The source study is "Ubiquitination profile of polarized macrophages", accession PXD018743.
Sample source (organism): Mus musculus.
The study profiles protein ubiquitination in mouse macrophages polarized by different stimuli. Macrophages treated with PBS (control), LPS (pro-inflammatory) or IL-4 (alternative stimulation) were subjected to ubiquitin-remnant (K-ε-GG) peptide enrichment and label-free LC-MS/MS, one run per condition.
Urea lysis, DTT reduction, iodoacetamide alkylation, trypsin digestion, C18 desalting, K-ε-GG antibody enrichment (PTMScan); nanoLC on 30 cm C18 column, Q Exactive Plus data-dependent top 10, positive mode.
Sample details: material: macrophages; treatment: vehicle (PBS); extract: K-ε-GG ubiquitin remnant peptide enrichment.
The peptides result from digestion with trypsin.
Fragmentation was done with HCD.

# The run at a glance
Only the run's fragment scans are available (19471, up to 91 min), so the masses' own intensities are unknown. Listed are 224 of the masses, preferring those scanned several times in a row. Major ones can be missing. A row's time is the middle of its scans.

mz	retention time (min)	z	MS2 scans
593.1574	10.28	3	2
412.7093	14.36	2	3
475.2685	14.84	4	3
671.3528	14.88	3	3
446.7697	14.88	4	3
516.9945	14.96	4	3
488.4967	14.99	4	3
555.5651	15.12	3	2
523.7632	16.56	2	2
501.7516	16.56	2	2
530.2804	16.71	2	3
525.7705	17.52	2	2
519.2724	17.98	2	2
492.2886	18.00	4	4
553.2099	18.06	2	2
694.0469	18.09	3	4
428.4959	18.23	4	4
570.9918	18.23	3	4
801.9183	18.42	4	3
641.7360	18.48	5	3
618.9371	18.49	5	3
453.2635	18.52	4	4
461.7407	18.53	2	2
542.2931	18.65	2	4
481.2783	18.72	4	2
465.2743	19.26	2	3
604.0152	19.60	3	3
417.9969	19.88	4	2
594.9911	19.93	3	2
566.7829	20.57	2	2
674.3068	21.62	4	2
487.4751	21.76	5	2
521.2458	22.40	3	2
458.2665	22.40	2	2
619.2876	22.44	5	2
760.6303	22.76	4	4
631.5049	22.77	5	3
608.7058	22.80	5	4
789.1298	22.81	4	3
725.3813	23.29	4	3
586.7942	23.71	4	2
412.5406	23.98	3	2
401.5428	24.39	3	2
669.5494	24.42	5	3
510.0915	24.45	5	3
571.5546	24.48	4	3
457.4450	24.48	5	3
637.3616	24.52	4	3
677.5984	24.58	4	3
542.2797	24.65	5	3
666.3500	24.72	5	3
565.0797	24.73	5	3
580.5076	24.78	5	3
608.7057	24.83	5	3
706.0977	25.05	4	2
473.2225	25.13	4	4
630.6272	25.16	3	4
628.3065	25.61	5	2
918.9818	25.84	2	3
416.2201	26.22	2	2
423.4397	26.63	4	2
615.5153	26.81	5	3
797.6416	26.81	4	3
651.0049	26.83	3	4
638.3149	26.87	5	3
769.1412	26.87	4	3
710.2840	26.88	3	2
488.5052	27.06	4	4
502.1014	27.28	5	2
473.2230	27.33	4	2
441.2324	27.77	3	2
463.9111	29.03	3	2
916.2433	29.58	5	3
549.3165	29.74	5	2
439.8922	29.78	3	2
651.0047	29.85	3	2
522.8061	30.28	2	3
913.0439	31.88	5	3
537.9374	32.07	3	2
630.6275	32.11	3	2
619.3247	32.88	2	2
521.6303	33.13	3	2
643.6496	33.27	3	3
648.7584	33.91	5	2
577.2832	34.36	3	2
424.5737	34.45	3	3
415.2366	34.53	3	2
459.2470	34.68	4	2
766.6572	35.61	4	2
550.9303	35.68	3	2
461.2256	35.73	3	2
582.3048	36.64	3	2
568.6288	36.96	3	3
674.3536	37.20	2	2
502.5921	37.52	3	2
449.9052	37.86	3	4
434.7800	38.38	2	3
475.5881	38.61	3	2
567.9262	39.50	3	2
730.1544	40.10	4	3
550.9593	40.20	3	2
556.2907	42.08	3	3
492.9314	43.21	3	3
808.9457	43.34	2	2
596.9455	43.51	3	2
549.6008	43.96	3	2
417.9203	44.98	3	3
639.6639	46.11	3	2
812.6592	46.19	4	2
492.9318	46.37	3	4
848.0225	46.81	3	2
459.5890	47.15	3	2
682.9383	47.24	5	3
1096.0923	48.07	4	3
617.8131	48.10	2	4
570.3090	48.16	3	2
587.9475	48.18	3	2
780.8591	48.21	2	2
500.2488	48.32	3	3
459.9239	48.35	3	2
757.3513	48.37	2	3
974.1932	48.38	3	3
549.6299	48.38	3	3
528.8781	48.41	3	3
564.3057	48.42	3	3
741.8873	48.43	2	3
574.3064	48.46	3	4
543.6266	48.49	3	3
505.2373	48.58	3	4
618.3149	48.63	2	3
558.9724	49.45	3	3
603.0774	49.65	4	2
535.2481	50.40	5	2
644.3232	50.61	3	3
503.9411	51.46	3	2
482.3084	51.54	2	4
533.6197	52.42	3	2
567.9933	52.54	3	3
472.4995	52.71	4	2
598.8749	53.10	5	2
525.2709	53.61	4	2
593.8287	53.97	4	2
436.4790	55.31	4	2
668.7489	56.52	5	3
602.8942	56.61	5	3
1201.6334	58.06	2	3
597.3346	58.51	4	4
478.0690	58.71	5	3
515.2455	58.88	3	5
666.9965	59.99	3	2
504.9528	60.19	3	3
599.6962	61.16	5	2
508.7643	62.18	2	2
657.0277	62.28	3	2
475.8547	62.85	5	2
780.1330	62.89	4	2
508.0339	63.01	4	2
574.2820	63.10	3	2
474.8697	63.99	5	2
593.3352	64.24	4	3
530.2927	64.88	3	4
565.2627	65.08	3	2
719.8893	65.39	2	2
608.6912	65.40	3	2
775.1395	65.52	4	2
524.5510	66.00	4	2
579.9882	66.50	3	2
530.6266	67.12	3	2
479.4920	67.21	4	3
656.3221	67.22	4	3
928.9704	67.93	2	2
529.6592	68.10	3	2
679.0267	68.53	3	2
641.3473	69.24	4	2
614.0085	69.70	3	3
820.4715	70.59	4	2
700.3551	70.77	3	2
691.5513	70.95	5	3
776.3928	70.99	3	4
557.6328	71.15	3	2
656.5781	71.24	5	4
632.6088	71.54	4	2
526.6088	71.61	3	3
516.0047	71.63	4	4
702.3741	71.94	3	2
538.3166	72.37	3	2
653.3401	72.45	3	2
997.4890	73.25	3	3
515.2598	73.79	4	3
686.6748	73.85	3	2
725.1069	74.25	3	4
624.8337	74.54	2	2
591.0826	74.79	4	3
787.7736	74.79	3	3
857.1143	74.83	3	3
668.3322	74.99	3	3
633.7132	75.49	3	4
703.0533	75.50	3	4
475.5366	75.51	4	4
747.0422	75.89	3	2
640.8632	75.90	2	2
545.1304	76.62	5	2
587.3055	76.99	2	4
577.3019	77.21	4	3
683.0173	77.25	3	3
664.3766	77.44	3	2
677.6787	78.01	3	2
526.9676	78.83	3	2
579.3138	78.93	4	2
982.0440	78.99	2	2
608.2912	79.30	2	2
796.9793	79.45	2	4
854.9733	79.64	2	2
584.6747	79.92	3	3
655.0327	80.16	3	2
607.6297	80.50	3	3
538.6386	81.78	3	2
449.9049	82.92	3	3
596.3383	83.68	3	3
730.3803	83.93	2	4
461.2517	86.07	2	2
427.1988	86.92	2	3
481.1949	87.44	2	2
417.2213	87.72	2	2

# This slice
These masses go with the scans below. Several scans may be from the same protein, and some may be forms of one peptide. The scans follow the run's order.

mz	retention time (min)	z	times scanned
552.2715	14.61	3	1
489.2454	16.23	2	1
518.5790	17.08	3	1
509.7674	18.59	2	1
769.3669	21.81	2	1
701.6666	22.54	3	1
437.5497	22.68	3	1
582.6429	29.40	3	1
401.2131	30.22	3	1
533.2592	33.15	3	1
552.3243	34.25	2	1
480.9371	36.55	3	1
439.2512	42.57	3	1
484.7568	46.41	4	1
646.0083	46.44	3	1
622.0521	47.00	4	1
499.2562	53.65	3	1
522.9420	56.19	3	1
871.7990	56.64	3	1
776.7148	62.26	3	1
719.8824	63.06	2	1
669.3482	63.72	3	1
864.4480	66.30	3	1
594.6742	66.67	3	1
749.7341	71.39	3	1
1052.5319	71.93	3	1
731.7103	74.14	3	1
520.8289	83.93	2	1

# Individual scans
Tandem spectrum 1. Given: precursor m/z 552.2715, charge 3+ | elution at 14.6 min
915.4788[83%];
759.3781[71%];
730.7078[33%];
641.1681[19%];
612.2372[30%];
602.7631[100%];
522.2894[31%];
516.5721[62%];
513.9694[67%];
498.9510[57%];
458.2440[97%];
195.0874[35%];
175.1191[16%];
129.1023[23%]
Fragment assignments: [(175.12, "y(1)"), (195.09, "b(2)"), (458.24, "y(6) 2+"), (522.29, "y(7) 2+"), (612.24, "b(6)"), (759.38, "y(12) 2+"), (915.48, "y(6)")]
Sequence: HGSSQDKPHK[GG]TYR (fairly high)

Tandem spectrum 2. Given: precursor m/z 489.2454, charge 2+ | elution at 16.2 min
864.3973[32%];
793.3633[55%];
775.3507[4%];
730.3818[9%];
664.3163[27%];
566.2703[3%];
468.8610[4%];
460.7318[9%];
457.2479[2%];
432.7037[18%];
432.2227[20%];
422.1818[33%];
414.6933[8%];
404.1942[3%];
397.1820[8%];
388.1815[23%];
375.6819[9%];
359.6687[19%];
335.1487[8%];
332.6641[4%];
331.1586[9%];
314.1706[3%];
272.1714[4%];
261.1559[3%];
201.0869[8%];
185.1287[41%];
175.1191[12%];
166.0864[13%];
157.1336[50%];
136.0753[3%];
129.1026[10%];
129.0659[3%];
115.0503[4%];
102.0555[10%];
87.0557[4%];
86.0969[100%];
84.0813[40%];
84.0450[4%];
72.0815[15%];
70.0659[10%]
Fragment assignments: [(84.05, "E-H2O immonium"), (86.10, "L/I immonium"), (102.06, "E immonium"), (157.13, "a(2)"), (175.12, "y(1)"), (185.13, "b(2)"), (201.09, "internal-AE"), (314.17, "b(3)"), (332.66, "y(4) 2+"), (335.15, "y(2)"), (388.18, "y(5)-H2O 2+"), (397.18, "y(5) 2+"), (422.18, "y(3)"), (432.70, "y(6) 2+"), (664.32, "y(4)"), (775.35, "y(5)-H2O"), (793.36, "y(5)"), (864.40, "y(6)")]
Sequence: LAEK[GG]SC[Carbamidomethyl]R (high)

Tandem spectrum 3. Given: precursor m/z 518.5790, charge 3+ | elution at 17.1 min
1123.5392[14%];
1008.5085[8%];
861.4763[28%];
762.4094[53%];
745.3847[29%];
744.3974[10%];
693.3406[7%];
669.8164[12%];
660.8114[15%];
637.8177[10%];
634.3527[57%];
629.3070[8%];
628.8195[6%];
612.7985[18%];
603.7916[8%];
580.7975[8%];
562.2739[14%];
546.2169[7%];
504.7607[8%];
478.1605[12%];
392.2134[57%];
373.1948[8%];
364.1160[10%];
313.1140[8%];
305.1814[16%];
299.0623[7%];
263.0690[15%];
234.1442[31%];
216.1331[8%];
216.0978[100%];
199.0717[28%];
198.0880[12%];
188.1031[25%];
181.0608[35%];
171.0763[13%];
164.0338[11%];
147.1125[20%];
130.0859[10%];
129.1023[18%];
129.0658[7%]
Fragment assignments: [(129.10, "y(1)-H2O"), (130.09, "y(1)-NH3"), (147.11, "y(1)"), (188.10, "a(2)"), (198.09, "b(2)-H2O"), (199.07, "b(2)-NH3"), (216.10, "b(2)"), (216.13, "y(2)-H2O"), (234.14, "y(2)"), (263.07, "internal-DM[Oxidation]"), (305.18, "y(3)"), (313.11, "b(3)-NH3"), (364.12, "internal-TDM[Oxidation]"), (373.19, "y(6)-NH3 2+"), (392.21, "y(4)"), (478.16, "internal-NTDM[Oxidation]"), (504.76, "y(8) 2+"), (546.22, "b(5)"), (562.27, "y(9) 2+"), (580.80, "y(10)-CH4SO 2+"), (603.79, "y(10)-H2O 2+"), (612.80, "y(10) 2+"), (634.35, "y(5)"), (637.82, "y(11)-CH4SO 2+"), (660.81, "y(11)-H2O 2+"), (669.82, "y(11) 2+"), (744.40, "y(6)-H2O"), (745.38, "y(6)-NH3"), (762.41, "y(6)"), (861.48, "y(7)"), (1008.51, "y(8)"), (1123.54, "y(9)")]
Sequence: SQNTDM[Oxidation]VQK[GG]SASK (high)

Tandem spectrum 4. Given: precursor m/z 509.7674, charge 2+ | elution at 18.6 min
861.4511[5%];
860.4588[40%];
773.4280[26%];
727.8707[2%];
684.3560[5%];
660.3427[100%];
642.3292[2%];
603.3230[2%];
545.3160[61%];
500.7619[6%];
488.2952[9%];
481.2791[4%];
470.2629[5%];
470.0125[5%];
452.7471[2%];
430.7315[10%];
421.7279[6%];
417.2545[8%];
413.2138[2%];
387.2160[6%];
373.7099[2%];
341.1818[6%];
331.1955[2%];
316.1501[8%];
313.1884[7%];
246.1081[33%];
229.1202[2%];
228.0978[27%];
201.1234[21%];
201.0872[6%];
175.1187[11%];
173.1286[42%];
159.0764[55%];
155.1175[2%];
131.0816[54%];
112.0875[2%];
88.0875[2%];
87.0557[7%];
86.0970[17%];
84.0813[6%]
Fragment assignments: [(86.10, "L/I immonium"), (112.09, "R-NH3 immonium"), (131.08, "a(2)"), (159.08, "b(2)"), (173.13, "internal-SL-CO"), (175.12, "y(1)"), (201.12, "internal-SL"), (228.10, "b(3)-H2O"), (229.12, "internal-LD"), (246.11, "b(3)"), (316.15, "internal-SLD"), (341.18, "b(4)-H2O"), (387.22, "y(6) 2+"), (417.25, "y(2)"), (421.73, "y(7)-H2O 2+"), (430.73, "y(7) 2+"), (488.30, "y(3)"), (500.76, "parent-H2O 2+"), (545.32, "y(4)"), (642.33, "y(5)-H2O"), (660.34, "y(5)"), (773.43, "y(6)"), (860.46, "y(7)")]
Sequence: SASLDGAK[GG]R (high)

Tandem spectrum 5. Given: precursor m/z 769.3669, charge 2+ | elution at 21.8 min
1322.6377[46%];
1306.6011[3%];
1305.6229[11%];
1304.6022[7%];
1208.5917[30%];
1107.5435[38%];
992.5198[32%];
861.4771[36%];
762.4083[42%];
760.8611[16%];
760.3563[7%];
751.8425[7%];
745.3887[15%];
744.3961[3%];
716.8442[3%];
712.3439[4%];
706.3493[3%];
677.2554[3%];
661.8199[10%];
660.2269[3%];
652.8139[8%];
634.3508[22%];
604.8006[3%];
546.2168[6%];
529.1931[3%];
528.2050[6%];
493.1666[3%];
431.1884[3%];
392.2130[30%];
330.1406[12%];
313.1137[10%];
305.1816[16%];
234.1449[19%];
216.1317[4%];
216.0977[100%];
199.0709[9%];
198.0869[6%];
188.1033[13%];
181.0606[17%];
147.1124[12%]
Compared with scan 3, this peptide measures about 16.00 Da lighter. The peaks in common include scan 3's b(5), y(1), y(2), y(3), y(4), y(5), y(6) and y(7). Moved by the same mass, divided by the ion's charge: that scan's y(8) to 992.52, y(9) to 1107.54, y(10) 2+ to 604.80, y(11) 2+ to 661.82.
Fragment assignments: [(147.11, "y(1)"), (188.10, "a(2)"), (198.09, "b(2)-H2O"), (199.07, "b(2)-NH3"), (216.10, "b(2)"), (216.13, "y(2)-H2O"), (234.14, "y(2)"), (305.18, "y(3)"), (313.11, "b(3)-NH3"), (330.14, "b(3)"), (392.21, "y(4)"), (431.19, "b(4)"), (528.21, "b(5)-H2O"), (529.19, "b(5)-NH3"), (546.22, "b(5)"), (604.80, "y(10) 2+"), (634.35, "y(5)"), (652.81, "y(11)-H2O 2+"), (660.23, "b(6)-NH3"), (661.82, "y(11) 2+"), (677.26, "b(6)"), (716.84, "y(12)-H2O 2+"), (744.40, "y(6)-H2O"), (745.39, "y(6)-NH3"), (760.36, "parent-H2O 2+"), (762.41, "y(6)"), (861.48, "y(7)"), (992.52, "y(8)"), (1107.54, "y(9)"), (1208.59, "y(10)"), (1322.64, "y(11)")]
Sequence: SQNTDMVQK[GG]SASK (high)

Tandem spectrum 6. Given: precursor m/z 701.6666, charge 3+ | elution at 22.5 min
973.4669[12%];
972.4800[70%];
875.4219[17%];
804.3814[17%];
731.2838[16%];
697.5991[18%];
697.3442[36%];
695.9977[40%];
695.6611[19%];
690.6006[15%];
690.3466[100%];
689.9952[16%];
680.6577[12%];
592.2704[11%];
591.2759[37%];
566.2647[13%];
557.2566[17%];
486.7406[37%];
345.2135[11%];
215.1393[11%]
Fragment assignments: [(215.14, "a(2)"), (486.74, "y(9) 2+"), (557.26, "b(8)-H2O 2+"), (566.26, "b(8) 2+"), (591.28, "y(5)"), (690.35, "y(6)"), (695.66, "parent-H2O 3+"), (696.00, "parent-NH3 3+"), (804.38, "y(7)"), (875.42, "y(8)"), (972.48, "y(9)")]
Sequence: ELK[GG]HHENEPANVDEATR (fairly high)

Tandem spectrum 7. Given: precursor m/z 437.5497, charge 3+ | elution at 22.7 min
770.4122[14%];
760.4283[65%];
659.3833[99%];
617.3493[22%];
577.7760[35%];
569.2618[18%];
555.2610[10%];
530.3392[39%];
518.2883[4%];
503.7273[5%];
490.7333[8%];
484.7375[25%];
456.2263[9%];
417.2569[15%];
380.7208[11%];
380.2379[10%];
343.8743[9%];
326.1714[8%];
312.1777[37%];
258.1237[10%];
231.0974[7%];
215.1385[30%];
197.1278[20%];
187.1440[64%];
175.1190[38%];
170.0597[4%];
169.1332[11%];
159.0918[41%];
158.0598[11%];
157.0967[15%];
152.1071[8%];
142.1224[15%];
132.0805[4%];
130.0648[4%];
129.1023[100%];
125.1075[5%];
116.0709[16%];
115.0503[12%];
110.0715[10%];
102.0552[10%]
Fragment assignments: [(110.07, "H immonium"), (129.10, "a(2)"), (157.10, "b(2)"), (159.09, "W immonium"), (175.12, "y(1)"), (312.18, "y(2)"), (456.23, "y(6) 2+"), (484.74, "y(7) 2+"), (555.26, "y(4)"), (569.26, "y(8)-NH3 2+"), (577.78, "y(8) 2+")]
Sequence: GVWGNK[GG]QDHR (high)

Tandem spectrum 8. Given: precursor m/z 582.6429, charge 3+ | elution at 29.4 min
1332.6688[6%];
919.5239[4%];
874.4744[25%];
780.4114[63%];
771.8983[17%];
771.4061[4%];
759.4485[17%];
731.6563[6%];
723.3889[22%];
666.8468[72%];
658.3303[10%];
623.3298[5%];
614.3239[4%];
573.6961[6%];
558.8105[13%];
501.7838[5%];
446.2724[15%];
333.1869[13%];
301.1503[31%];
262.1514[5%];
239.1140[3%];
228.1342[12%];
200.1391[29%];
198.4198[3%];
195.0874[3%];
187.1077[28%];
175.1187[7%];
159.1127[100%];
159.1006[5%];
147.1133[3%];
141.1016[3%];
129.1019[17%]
Fragment assignments: [(159.11, "a(2)"), (175.12, "y(1)"), (187.11, "b(2)"), (200.14, "internal-NI-CO"), (228.13, "internal-NI"), (262.15, "y(2)"), (301.15, "b(3)"), (333.19, "y(3)"), (446.27, "y(4)"), (501.78, "y(8) 2+"), (558.81, "y(9) 2+"), (614.32, "y(10)-H2O 2+"), (623.33, "y(10) 2+"), (658.33, "y(11)-NH3 2+"), (666.85, "y(11) 2+"), (723.39, "y(12) 2+"), (759.45, "y(6)"), (771.41, "y(13)-H2O 2+"), (771.90, "y(13)-NH3 2+"), (780.41, "y(13) 2+"), (874.47, "y(7)")]
Sequence: SVNISENKDAK[GG]LASR (high)

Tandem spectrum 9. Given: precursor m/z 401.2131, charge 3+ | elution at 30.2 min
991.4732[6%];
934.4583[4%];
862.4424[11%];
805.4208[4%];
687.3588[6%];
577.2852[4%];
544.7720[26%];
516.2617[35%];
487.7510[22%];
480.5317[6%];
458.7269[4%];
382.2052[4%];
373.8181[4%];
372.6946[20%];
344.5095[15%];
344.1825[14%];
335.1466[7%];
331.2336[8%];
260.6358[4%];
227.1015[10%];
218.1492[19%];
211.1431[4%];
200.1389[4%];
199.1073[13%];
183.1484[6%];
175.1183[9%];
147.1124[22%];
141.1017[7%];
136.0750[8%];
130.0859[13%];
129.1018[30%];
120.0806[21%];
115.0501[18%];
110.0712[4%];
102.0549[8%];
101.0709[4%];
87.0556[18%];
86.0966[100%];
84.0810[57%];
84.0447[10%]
Fragment assignments: [(84.04, "E-H2O immonium"), (84.08, "K-NH3 immonium"), (86.10, "L/I immonium"), (102.05, "E immonium"), (129.10, "y(1)-H2O"), (130.09, "y(1)-NH3"), (147.11, "y(1)"), (183.15, "a(2)"), (200.14, "y(2)-H2O"), (211.14, "b(2)"), (218.15, "y(2)"), (331.23, "y(3)"), (544.77, "y(8) 2+"), (862.44, "y(6)")]
Sequence: LPEC[Carbamidomethyl]EK[GG]LAK (high)

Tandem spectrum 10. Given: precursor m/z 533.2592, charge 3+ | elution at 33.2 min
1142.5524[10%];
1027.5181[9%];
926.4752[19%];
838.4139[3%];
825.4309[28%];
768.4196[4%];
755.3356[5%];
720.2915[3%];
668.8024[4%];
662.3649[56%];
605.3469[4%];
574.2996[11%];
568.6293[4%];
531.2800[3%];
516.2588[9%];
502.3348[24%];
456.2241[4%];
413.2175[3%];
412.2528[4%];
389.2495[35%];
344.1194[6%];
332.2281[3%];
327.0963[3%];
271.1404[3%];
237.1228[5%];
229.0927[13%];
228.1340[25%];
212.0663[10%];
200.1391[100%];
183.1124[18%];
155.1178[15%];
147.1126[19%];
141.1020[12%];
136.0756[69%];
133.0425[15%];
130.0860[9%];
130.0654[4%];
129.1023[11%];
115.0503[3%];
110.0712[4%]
Fragment assignments: [(129.10, "y(1)-H2O"), (130.09, "y(1)-NH3"), (133.04, "C(cam) immonium"), (136.08, "Y immonium"), (147.11, "y(1)"), (200.14, "a(2)"), (228.13, "b(2)"), (229.09, "internal-NN"), (344.12, "internal-NND"), (389.25, "y(2)"), (413.22, "y(5) 2+"), (456.22, "b(4)"), (502.33, "y(3)"), (516.26, "internal-C[Carbamidomethyl]IK[GG]"), (662.36, "y(4)"), (755.34, "b(7)-H2O"), (825.43, "y(5)"), (926.48, "y(6)"), (1027.52, "y(7)"), (1142.55, "y(8)")]
Sequence: NINNDTTYC[Carbamidomethyl]IK[GG]K (high)

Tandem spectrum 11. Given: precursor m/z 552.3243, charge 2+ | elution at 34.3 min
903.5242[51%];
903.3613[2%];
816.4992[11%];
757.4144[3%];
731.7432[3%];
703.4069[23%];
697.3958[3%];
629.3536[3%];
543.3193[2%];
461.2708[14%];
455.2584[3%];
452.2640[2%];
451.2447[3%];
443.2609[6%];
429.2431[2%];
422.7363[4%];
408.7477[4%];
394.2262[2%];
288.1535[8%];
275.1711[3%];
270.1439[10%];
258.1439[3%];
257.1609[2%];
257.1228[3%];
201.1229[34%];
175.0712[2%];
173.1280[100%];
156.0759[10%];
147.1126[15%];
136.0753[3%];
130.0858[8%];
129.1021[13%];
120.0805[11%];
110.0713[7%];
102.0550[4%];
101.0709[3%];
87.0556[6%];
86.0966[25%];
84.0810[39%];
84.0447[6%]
Fragment assignments: [(84.04, "Q-NH3 immonium"), (84.08, "K-NH3 immonium"), (86.10, "L/I immonium"), (101.07, "Q immonium"), (129.10, "y(1)-H2O"), (130.09, "y(1)-NH3"), (147.11, "y(1)"), (173.13, "a(2)"), (201.12, "b(2)"), (257.16, "y(2)-H2O"), (258.14, "y(2)-NH3"), (270.14, "b(3)-H2O"), (275.17, "y(2)"), (288.15, "b(3)"), (408.75, "y(6) 2+"), (429.24, "internal-K[GG]SV"), (443.26, "y(4)-H2O"), (452.26, "y(7) 2+"), (461.27, "y(4)"), (543.32, "parent-H2O 2+"), (703.41, "y(5)"), (816.50, "y(6)"), (903.52, "y(7)")]
Sequence: SLSLK[GG]SVQK (high)

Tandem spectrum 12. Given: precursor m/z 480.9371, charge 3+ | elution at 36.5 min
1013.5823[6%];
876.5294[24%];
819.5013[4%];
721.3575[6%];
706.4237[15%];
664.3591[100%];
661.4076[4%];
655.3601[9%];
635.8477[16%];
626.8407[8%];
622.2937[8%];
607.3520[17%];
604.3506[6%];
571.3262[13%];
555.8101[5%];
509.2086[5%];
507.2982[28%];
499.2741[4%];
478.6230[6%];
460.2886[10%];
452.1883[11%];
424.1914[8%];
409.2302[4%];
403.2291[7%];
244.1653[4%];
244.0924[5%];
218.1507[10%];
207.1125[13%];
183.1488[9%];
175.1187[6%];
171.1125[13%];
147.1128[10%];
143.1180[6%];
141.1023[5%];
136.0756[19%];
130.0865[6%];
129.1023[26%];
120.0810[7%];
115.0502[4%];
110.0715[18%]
Fragment assignments: [(110.07, "H immonium"), (120.08, "F immonium"), (129.10, "y(1)-H2O"), (130.09, "y(1)-NH3"), (143.12, "a(2)"), (147.11, "y(1)"), (171.11, "b(2)"), (218.15, "y(2)"), (244.09, "internal-GEG"), (460.29, "y(3)"), (507.30, "y(8) 2+"), (571.33, "y(10) 2+"), (607.35, "y(4)"), (622.29, "b(7)"), (626.84, "y(11)-H2O 2+"), (635.85, "y(11) 2+"), (655.36, "y(12)-H2O 2+"), (664.36, "y(12) 2+"), (706.42, "y(5)"), (819.50, "y(6)"), (876.53, "y(7)"), (1013.58, "y(8)")]
Sequence: IGEGAHGIVFK[GG]AK (high)

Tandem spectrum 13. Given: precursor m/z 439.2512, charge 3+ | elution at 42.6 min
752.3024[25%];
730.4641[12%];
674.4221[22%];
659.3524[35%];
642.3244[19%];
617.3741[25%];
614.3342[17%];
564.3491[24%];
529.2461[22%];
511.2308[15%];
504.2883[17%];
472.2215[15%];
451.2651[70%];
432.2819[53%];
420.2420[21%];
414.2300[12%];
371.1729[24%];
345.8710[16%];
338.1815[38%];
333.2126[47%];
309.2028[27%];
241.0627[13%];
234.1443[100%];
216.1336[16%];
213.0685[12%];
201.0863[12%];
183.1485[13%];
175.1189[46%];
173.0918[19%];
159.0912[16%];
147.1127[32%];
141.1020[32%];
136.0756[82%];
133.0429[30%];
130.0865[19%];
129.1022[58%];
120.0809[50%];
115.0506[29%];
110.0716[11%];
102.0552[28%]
Fragment assignments: [(129.10, "y(1)-H2O"), (130.09, "y(1)-NH3"), (133.04, "a(1)"), (147.11, "y(1)"), (216.13, "y(2)-H2O"), (234.14, "y(2)"), (333.21, "y(3)"), (371.17, "b(3)"), (432.28, "y(4)"), (472.22, "b(4)"), (511.23, "b(5)-H2O"), (529.25, "b(5)"), (614.33, "a(6)"), (642.32, "b(6)"), (674.42, "y(5)")]
Sequence: C[Carbamidomethyl]PLTGLK[GG]VVSK (high)

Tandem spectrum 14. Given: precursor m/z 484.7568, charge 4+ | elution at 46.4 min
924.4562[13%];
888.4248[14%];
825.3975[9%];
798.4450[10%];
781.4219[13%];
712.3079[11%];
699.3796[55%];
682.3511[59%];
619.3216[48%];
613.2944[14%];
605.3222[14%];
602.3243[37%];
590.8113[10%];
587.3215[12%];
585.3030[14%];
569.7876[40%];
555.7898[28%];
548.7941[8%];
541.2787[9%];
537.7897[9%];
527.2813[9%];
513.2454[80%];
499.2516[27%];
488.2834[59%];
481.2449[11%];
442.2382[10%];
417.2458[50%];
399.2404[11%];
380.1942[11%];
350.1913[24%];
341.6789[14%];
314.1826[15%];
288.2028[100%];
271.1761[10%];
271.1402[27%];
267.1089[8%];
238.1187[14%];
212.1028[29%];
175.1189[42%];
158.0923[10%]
Fragment assignments: [(158.09, "y(1)-NH3"), (175.12, "y(1)"), (212.10, "internal-PN"), (267.11, "internal-EH"), (271.18, "y(2)-NH3"), (288.20, "y(2)"), (314.18, "b(2)"), (341.68, "y(6)-NH3 2+"), (350.19, "y(6) 2+"), (380.19, "b(7) 2+"), (417.25, "y(3)"), (442.24, "b(4)"), (488.28, "y(4)"), (513.25, "b(9) 2+"), (569.79, "b(10) 2+"), (585.30, "y(5)-NH3"), (602.32, "y(5)"), (619.32, "b(11) 2+"), (682.35, "y(6)-NH3"), (699.38, "y(6)"), (781.42, "y(7)-NH3"), (798.45, "y(7)"), (888.42, "b(8)")]
Sequence: AK[GG]GAM[Oxidation]GLEHIVPNAELR (high)

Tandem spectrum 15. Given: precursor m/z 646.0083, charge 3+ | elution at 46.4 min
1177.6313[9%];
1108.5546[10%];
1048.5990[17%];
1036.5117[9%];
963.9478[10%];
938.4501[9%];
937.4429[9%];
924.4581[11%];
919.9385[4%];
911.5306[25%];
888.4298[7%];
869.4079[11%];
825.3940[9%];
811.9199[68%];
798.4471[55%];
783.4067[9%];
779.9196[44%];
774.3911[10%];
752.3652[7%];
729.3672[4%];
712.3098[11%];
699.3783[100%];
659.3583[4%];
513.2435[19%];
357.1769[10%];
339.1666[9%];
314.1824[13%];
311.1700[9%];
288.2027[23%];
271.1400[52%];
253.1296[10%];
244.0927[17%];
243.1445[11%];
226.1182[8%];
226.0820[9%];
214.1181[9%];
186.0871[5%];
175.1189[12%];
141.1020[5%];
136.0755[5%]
Same neutral mass as scan 14, in a different charge state and at about the same time. Recurring here: scan 14's b(2), b(8), b(9) 2+, y(1), y(2), y(6) and y(7).
Fragment assignments: [(175.12, "y(1)"), (186.09, "internal-NA"), (288.20, "y(2)"), (311.17, "internal-VPN"), (314.18, "b(2)"), (513.24, "b(9) 2+"), (699.38, "y(6)"), (779.92, "y(15)-CH4SO 2+"), (783.41, "y(14) 2+"), (798.45, "y(7)"), (811.92, "y(15) 2+"), (888.43, "b(8)"), (911.53, "y(8)"), (1048.60, "y(9)"), (1177.63, "y(10)")]
Sequence: AK[GG]GAM[Oxidation]GLEHIVPNAELR (high)

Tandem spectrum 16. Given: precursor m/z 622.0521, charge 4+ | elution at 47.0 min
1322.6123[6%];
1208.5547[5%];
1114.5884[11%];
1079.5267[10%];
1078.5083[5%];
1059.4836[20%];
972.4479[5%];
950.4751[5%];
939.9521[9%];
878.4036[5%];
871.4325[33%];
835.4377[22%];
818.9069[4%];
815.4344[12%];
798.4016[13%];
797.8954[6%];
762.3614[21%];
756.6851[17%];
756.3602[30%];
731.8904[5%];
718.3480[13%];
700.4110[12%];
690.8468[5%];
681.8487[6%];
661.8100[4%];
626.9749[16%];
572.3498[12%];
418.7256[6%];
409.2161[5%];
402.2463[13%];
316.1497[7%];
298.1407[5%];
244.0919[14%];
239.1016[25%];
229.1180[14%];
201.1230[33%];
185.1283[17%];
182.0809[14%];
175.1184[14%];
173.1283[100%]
Fragment assignments: [(173.13, "a(2)"), (175.12, "y(1)"), (201.12, "b(2)"), (244.09, "internal-EN"), (402.25, "y(3)"), (572.35, "y(5)"), (626.97, "y(15) 3+"), (681.85, "y(11)-H2O 2+"), (690.85, "y(11) 2+"), (700.41, "y(6)"), (762.36, "y(18) 3+"), (797.90, "y(13) 2+"), (798.40, "y(7)-NH3"), (815.43, "y(7)"), (871.43, "y(14) 2+"), (939.95, "y(15) 2+"), (972.45, "b(8)-H2O"), (1078.51, "y(17) 2+"), (1114.59, "y(9)")]
Sequence: SLENYHFVDEHGK[GG]DQGINIR (high)

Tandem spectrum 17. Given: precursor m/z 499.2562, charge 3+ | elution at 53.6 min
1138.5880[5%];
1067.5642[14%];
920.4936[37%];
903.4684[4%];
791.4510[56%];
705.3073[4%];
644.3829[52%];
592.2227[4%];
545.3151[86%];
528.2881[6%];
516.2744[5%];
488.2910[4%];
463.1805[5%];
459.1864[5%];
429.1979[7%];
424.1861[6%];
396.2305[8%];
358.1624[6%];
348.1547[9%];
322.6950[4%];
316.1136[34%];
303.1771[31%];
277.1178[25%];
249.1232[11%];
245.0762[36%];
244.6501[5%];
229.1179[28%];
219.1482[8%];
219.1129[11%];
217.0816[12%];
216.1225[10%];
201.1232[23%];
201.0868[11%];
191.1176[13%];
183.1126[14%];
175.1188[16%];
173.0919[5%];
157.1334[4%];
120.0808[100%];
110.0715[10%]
Fragment assignments: [(120.08, "F immonium"), (173.09, "internal-EA-CO"), (175.12, "y(1)"), (191.12, "internal-AF-CO"), (201.09, "internal-EA"), (201.12, "a(2)"), (217.08, "internal-DE-CO"), (219.11, "internal-AF"), (229.12, "b(2)"), (245.08, "internal-DE"), (249.12, "internal-FE-CO"), (277.12, "internal-FE"), (303.18, "y(2)"), (316.11, "internal-DEA"), (322.70, "y(4) 2+"), (348.15, "internal-EAF"), (358.16, "b(3)"), (396.23, "y(5) 2+"), (424.19, "internal-FEF"), (429.20, "b(4)"), (463.18, "internal-DEAF"), (528.29, "y(3)-NH3"), (545.32, "y(3)"), (644.38, "y(4)"), (705.31, "b(6)"), (791.45, "y(5)"), (903.47, "y(6)-NH3"), (920.49, "y(6)"), (1067.56, "y(7)")]
Sequence: LDEAFEFVK[GG]QR (high)

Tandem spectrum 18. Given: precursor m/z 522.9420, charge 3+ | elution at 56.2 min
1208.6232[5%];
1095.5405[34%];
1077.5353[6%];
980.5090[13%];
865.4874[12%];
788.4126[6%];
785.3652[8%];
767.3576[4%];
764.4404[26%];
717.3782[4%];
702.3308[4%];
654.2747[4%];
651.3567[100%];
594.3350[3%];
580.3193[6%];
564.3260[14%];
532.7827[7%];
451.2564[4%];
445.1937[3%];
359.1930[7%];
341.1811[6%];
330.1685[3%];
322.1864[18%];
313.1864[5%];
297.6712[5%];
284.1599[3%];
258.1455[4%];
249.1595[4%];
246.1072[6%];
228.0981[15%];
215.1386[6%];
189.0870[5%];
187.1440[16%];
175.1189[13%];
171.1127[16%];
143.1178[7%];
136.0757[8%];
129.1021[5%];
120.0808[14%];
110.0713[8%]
Fragment assignments: [(120.08, "F immonium"), (143.12, "a(2)"), (171.11, "b(2)"), (175.12, "y(1)"), (187.14, "internal-TI-CO"), (189.09, "internal-ST"), (215.14, "internal-TI"), (228.10, "internal-GST-H2O"), (246.11, "internal-GST"), (258.15, "b(3)"), (322.19, "y(2)"), (330.17, "internal-TID"), (341.18, "b(4)-H2O"), (359.19, "b(4)"), (445.19, "internal-TIDD"), (564.33, "y(3)"), (651.36, "y(4)"), (702.33, "b(7)"), (764.44, "y(5)"), (785.37, "b(8)-H2O"), (865.49, "y(6)"), (980.51, "y(7)"), (1077.54, "y(8)-H2O"), (1095.54, "y(8)"), (1208.62, "y(9)")]
Sequence: IGSTIDDTISK[GG]FR (high)

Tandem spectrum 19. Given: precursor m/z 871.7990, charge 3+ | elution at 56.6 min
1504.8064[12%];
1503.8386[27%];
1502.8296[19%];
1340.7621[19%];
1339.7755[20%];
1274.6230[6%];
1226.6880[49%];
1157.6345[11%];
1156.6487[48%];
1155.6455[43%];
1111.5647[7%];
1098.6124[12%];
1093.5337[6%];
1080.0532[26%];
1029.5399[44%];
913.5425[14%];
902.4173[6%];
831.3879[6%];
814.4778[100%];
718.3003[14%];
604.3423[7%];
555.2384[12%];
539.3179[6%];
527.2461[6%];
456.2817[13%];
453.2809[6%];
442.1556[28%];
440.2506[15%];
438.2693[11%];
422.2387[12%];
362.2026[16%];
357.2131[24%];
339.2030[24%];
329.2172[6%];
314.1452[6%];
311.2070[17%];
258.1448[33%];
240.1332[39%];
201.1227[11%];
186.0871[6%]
Fragment assignments: [(186.09, "internal-GQ"), (201.12, "internal-TV"), (240.13, "b(3)-H2O"), (258.14, "b(3)"), (314.15, "internal-AGGQ"), (329.22, "a(4)"), (339.20, "b(4)-H2O"), (357.21, "b(4)"), (362.20, "y(3)"), (438.27, "b(5)-H2O"), (442.16, "internal-PDND"), (453.28, "internal-PLK[GG]"), (456.28, "b(5)"), (539.32, "b(6)-H2O"), (555.24, "internal-PDNDI"), (604.34, "y(4)"), (718.30, "internal-PDNDIY"), (814.48, "y(6)"), (913.54, "y(7)"), (1098.61, "y(9)"), (1111.56, "b(11)"), (1155.65, "y(10)"), (1156.65, "y(10) M+1"), (1226.69, "y(11)"), (1274.62, "b(12)"), (1339.78, "y(12)"), (1502.83, "y(13)"), (1503.84, "y(13) M+1")]
Sequence: VGTVVTPDNDIYIAGGQVPLK[GG]NTK (high)

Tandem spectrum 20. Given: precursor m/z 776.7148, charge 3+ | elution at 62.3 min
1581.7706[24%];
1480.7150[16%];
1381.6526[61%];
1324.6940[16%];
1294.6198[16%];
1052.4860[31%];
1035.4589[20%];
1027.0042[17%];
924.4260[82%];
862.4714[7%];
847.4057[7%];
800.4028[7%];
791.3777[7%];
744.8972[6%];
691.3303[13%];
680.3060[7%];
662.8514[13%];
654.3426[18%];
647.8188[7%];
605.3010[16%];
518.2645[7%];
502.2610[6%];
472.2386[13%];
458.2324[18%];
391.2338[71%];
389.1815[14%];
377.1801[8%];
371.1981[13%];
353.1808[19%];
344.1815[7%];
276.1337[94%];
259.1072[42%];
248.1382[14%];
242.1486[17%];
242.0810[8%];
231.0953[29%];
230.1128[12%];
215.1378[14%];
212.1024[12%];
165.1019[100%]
Fragment assignments: [(212.10, "internal-QT-H2O"), (230.11, "internal-QT"), (231.10, "internal-TE"), (242.15, "internal-IQ"), (248.14, "a(2)"), (259.11, "b(2)-NH3"), (276.13, "b(2)"), (344.18, "internal-TEI"), (377.18, "b(3)"), (389.18, "y(6) 2+"), (391.23, "y(3)"), (458.23, "internal-SK[GG]Q"), (472.24, "internal-QTEI"), (502.26, "y(4)-H2O"), (605.30, "internal-SK[GG]QF"), (647.82, "y(9) 2+"), (680.31, "y(5)"), (691.33, "y(10) 2+"), (924.43, "y(7)"), (1027.00, "y(16) 2+"), (1035.46, "y(8)-NH3"), (1052.49, "y(8)"), (1294.62, "y(9)"), (1381.65, "y(10)"), (1480.72, "y(11)"), (1581.77, "y(12)")]
Sequence: FQTEIQTVSK[GG]QFPC[Carbamidomethyl]EPFK (high)

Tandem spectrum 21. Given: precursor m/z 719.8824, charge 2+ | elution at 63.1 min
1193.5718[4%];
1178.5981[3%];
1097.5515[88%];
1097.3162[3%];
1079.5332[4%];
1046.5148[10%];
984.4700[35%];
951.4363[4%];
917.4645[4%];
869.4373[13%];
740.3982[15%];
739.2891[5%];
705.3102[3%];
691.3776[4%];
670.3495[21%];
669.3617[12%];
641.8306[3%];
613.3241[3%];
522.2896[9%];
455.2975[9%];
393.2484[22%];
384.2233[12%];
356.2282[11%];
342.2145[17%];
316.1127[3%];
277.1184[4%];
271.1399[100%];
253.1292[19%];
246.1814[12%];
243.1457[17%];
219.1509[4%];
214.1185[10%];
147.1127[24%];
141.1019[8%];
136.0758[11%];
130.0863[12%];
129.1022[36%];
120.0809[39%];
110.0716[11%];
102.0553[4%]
Fragment assignments: [(102.06, "E immonium"), (120.08, "F immonium"), (129.10, "y(1)-H2O"), (130.09, "y(1)-NH3"), (147.11, "y(1)"), (246.18, "y(2)"), (277.12, "internal-FE"), (316.11, "internal-DEA"), (342.21, "b(2)"), (356.23, "internal-K[GG]L"), (393.25, "y(3)"), (455.30, "b(3)"), (522.29, "y(4)"), (669.36, "y(5)"), (670.35, "y(10) 2+"), (740.40, "y(6)"), (869.44, "y(7)"), (917.46, "b(7)"), (984.47, "y(8)"), (1046.51, "b(8)"), (1079.53, "y(9)-H2O"), (1097.55, "y(9)"), (1193.57, "b(9)")]
Sequence: VK[GG]LDEAFEFVK (high)

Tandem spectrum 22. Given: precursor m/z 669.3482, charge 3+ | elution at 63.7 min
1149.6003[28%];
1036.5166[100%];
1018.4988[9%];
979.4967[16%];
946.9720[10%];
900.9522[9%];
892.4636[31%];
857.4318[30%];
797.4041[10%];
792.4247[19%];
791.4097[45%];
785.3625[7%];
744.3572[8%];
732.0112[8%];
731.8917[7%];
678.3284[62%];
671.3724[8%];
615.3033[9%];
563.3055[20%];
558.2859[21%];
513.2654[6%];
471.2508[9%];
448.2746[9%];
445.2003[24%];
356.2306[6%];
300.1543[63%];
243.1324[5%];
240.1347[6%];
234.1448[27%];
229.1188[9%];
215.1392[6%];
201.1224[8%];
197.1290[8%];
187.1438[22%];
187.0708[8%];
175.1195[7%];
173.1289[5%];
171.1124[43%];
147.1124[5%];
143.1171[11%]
Fragment assignments: [(143.12, "a(2)"), (147.11, "y(1)"), (171.11, "b(2)"), (173.13, "internal-LS-CO"), (187.07, "internal-GE"), (187.14, "internal-TI-CO"), (197.13, "internal-TI-H2O"), (201.12, "internal-LS"), (215.14, "internal-TI"), (229.12, "internal-ID"), (234.14, "y(2)"), (243.13, "internal-EL"), (300.15, "b(3)"), (356.23, "internal-K[GG]I"), (445.20, "internal-SDK[GG]"), (448.27, "y(4)"), (558.29, "internal-LSDK[GG]"), (563.31, "y(5)"), (615.30, "b(6)"), (678.33, "y(6)"), (791.41, "y(7)"), (797.40, "y(14) 2+"), (857.43, "b(7)"), (892.46, "y(8)"), (946.97, "y(17) 2+"), (979.50, "y(9)"), (1018.50, "y(10)-H2O"), (1036.52, "y(10)"), (1149.60, "y(11)")]
Sequence: LGELSDK[GG]IGSTIDDTISK (high)

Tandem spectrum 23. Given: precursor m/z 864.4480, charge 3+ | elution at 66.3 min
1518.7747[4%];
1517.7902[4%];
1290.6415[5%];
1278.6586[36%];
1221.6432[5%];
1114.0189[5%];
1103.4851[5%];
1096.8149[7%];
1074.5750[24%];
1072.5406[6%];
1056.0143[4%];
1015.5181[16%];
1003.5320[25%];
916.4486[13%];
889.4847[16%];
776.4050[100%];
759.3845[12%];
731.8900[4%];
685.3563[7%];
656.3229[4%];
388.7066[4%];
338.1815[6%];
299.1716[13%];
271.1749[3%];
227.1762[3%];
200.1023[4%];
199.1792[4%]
Fragment assignments: [(200.10, "internal-AQ"), (271.17, "a(3)"), (299.17, "b(3)"), (338.18, "y(2)"), (388.71, "y(6) 2+"), (759.38, "b(13) 2+"), (776.41, "y(6)"), (889.48, "y(7)"), (1003.53, "y(8)"), (1074.58, "y(9)"), (1221.64, "y(10)"), (1278.66, "y(11)"), (1517.79, "b(13)")]
Sequence: VAQPK[GG]NLEGYVGFANLPNQVYR (fairly high)

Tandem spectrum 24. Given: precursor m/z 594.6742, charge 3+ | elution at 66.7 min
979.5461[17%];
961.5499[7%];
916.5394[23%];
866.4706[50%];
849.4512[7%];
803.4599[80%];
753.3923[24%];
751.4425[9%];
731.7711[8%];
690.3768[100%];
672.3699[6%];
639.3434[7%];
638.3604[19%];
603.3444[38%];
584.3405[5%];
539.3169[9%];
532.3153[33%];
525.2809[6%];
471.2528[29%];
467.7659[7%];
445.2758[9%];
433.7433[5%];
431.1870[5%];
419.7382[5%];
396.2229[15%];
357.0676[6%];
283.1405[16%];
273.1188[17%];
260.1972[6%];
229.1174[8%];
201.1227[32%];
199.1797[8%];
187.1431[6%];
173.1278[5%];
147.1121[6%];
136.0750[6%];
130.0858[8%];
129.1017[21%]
Fragment assignments: [(129.10, "y(1)-H2O"), (130.09, "y(1)-NH3"), (147.11, "y(1)"), (201.12, "a(2)"), (229.12, "b(2)"), (260.20, "y(2)"), (273.12, "internal-SGQ"), (283.14, "internal-PAN"), (396.22, "internal-PANL"), (433.74, "b(7) 2+"), (445.28, "y(4)"), (471.25, "b(3)"), (603.34, "y(6)"), (639.34, "b(5)"), (672.37, "y(7)-H2O"), (690.38, "y(7)"), (753.39, "b(6)"), (803.46, "y(8)"), (849.45, "b(7)-NH3"), (866.47, "b(7)"), (916.54, "y(9)"), (961.55, "b(8)-H2O"), (979.55, "b(8)")]
Sequence: DLK[GG]PANLLISASGQLK (high)

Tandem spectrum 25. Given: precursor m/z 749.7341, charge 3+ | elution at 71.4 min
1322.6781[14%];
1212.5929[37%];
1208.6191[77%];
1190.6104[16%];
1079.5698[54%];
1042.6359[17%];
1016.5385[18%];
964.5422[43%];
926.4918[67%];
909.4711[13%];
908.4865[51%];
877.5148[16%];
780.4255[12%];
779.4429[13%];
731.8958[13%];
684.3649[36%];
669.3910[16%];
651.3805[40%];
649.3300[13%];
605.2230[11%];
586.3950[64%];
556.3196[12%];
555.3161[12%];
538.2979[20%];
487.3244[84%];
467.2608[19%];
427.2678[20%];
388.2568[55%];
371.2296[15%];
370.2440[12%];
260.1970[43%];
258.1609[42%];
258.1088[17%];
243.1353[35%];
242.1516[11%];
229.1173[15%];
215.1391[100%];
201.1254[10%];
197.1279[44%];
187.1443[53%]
Fragment assignments: [(215.14, "a(2)"), (242.15, "internal-LQ"), (243.14, "b(2)"), (258.11, "internal-QE"), (260.20, "y(2)"), (370.24, "y(3)-H2O"), (371.23, "y(3)-NH3"), (388.26, "y(3)"), (427.27, "internal-IK[GG]A"), (467.26, "b(3)-H2O"), (487.32, "y(4)"), (538.30, "b(4)-H2O"), (556.32, "b(4)"), (586.40, "y(5)"), (651.38, "b(5)-H2O"), (669.39, "b(5)"), (779.44, "b(6)-H2O"), (780.43, "b(6)-NH3"), (877.51, "y(7)"), (908.49, "b(7)-H2O"), (909.47, "b(7)-NH3"), (926.49, "b(7)"), (964.54, "y(8)"), (1079.57, "y(9)"), (1190.61, "y(10)-H2O"), (1208.62, "y(10)")]
Sequence: EIK[GG]ALQEIEDSQYVVQLK (high)

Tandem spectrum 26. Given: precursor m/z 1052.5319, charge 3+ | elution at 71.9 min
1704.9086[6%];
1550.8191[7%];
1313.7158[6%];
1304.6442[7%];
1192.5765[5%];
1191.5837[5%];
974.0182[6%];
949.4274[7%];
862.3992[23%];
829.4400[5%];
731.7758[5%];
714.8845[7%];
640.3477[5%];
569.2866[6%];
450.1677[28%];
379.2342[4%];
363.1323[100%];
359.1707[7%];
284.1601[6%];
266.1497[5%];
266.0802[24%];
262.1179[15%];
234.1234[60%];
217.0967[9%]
Fragment assignments: [(234.12, "a(2)"), (262.12, "b(2)"), (266.08, "y(2)"), (266.15, "internal-PVS-H2O"), (284.16, "internal-PVS"), (359.17, "b(3)"), (363.13, "y(3)"), (450.17, "y(4)"), (640.35, "b(6)-H2O"), (862.40, "y(8)"), (949.43, "y(9)"), (1192.58, "y(21)-NH3 2+"), (1304.64, "y(11)")]
Sequence: NFPVSIPVHPTNSALNYLK[GG]SPITTSPSC[Carbamidomethyl] (fairly high)

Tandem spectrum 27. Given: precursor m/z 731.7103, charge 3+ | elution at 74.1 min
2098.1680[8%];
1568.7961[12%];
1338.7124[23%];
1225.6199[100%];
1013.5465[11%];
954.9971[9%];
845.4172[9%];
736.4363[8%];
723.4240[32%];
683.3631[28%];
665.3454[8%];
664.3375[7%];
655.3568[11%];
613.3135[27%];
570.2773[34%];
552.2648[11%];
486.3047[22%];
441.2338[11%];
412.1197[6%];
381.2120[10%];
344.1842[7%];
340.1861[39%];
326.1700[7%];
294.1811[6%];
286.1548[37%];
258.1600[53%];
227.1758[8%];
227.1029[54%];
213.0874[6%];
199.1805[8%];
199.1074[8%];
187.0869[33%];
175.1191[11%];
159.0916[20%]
Fragment assignments: [(159.09, "W immonium"), (199.11, "internal-PE-CO"), (213.09, "internal-PD"), (227.10, "internal-PE"), (258.16, "a(2)"), (286.15, "b(2)"), (294.18, "y(2)"), (326.17, "internal-LPD"), (340.19, "internal-PEI"), (344.18, "internal-EIT"), (381.21, "y(3)"), (441.23, "internal-PEIT"), (570.28, "internal-PEITE"), (613.31, "y(9) 2+"), (683.36, "internal-PEITEL"), (736.44, "y(5)"), (845.42, "internal-PDYNK[GG]I"), (1013.55, "y(7)"), (1225.62, "y(9)"), (1338.71, "y(10)"), (1568.80, "y(12)")]
Sequence: VWPEITELPDYNK[GG]ISFK (high)

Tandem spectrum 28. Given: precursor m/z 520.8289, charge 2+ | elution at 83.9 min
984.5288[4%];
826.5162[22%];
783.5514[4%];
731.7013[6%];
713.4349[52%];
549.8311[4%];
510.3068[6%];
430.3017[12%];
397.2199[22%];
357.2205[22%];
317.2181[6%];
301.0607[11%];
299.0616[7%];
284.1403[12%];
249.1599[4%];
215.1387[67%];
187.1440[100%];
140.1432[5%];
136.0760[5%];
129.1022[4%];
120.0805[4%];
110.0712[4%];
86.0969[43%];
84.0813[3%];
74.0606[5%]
Fragment assignments: [(74.06, "a(1)"), (84.08, "K-NH3 immonium"), (86.10, "L/I immonium"), (129.10, "y(1)-H2O"), (187.14, "a(2)"), (215.14, "b(2)"), (284.14, "internal-PW"), (317.22, "y(3)"), (357.22, "y(6) 2+"), (397.22, "internal-LPW"), (430.30, "y(4)"), (510.31, "internal-LLPW"), (713.43, "y(6)"), (826.52, "y(7)")]
Sequence: TLLPWLLGK (high)

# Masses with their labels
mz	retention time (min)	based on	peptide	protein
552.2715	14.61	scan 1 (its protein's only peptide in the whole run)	HGSSQDKPHK[GG]TYR	Gtf3c1 (rests on one peptide)
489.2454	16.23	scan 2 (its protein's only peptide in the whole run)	LAEK[GG]SC[Carbamidomethyl]R	Rfc3 (rests on one peptide)
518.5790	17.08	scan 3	SQNTDM[Oxidation]VQK[GG]SASK	Clint1
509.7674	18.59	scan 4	SASLDGAK[GG]R	Dusp1
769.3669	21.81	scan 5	SQNTDMVQK[GG]SASK	Clint1
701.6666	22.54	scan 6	ELK[GG]HHENEPANVDEATR	Rbis
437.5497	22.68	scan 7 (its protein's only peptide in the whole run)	GVWGNK[GG]QDHR	Kctd9 (rests on one peptide)
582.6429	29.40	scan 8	SVNISENKDAK[GG]LASR	Trappc8
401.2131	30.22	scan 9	LPEC[Carbamidomethyl]EK[GG]LAK	Psmd12
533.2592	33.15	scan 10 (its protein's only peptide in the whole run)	NINNDTTYC[Carbamidomethyl]IK[GG]K	Lactb2 (rests on one peptide)
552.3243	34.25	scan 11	SLSLK[GG]SVQK	Rbis
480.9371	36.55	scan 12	IGEGAHGIVFK[GG]AK	Cdk20
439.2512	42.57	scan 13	C[Carbamidomethyl]PLTGLK[GG]VVSK	Trappc8
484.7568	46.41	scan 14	AK[GG]GAM[Oxidation]GLEHIVPNAELR	Dusp1
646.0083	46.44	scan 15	AK[GG]GAM[Oxidation]GLEHIVPNAELR	Dusp1
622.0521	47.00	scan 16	SLENYHFVDEHGK[GG]DQGINIR	Clint1
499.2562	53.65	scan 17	LDEAFEFVK[GG]QR	Dusp1
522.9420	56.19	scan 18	IGSTIDDTISK[GG]FR	Clint1
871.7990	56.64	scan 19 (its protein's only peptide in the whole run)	VGTVVTPDNDIYIAGGQVPLK[GG]NTK	Kbtbd2 (rests on one peptide)
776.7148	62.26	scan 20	FQTEIQTVSK[GG]QFPC[Carbamidomethyl]EPFK	Dars1
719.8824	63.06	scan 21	VK[GG]LDEAFEFVK	Dusp1
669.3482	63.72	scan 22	LGELSDK[GG]IGSTIDDTISK	Clint1
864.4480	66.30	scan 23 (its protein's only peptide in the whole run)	VAQPK[GG]NLEGYVGFANLPNQVYR	Septin7 (rests on one peptide)
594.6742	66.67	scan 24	DLK[GG]PANLLISASGQLK	Cdk20
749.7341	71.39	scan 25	EIK[GG]ALQEIEDSQYVVQLK	Cdk20
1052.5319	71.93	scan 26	NFPVSIPVHPTNSALNYLK[GG]SPITTSPSC[Carbamidomethyl]	Dusp1
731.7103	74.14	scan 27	VWPEITELPDYNK[GG]ISFK	Cdk20
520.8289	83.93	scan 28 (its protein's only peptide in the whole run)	TLLPWLLGK	Rps6ka1 (rests on one peptide)

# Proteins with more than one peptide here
- Scans 3, 5, 16, 18 and 22: 4 peptides of Clathrin interactor 1 (Clint1, Q99KN9). These scans cover residues 118-137, 209-228 and 465-477 of its 631 residues.
- Scans 4, 14, 15, 17, 21 and 26: 5 peptides of Dual specificity protein phosphatase 1 (Dusp1, P28563). These scans cover residues 56-72, 90-98, 279-291 and 340-367 of its 367 residues.
- Scans 6 and 11: 2 peptides of Ribosomal biogenesis factor (Rbis, Q0VG62). These scans cover residues 67-92 of its 97 residues.
- Scans 8 and 13: 2 peptides of Trafficking protein particle complex 8 (Trappc8, A0A286YCX6). These scans cover residues 943-953 and 1137-1151 of its 1437 residues.
- Scans 12, 24, 25 and 27: 4 peptides of Cyclin-dependent kinase 20 (Cdk20, Q9JHU3). These scans cover residues 10-22, 51-68, 127-142 and 227-243 of its 346 residues.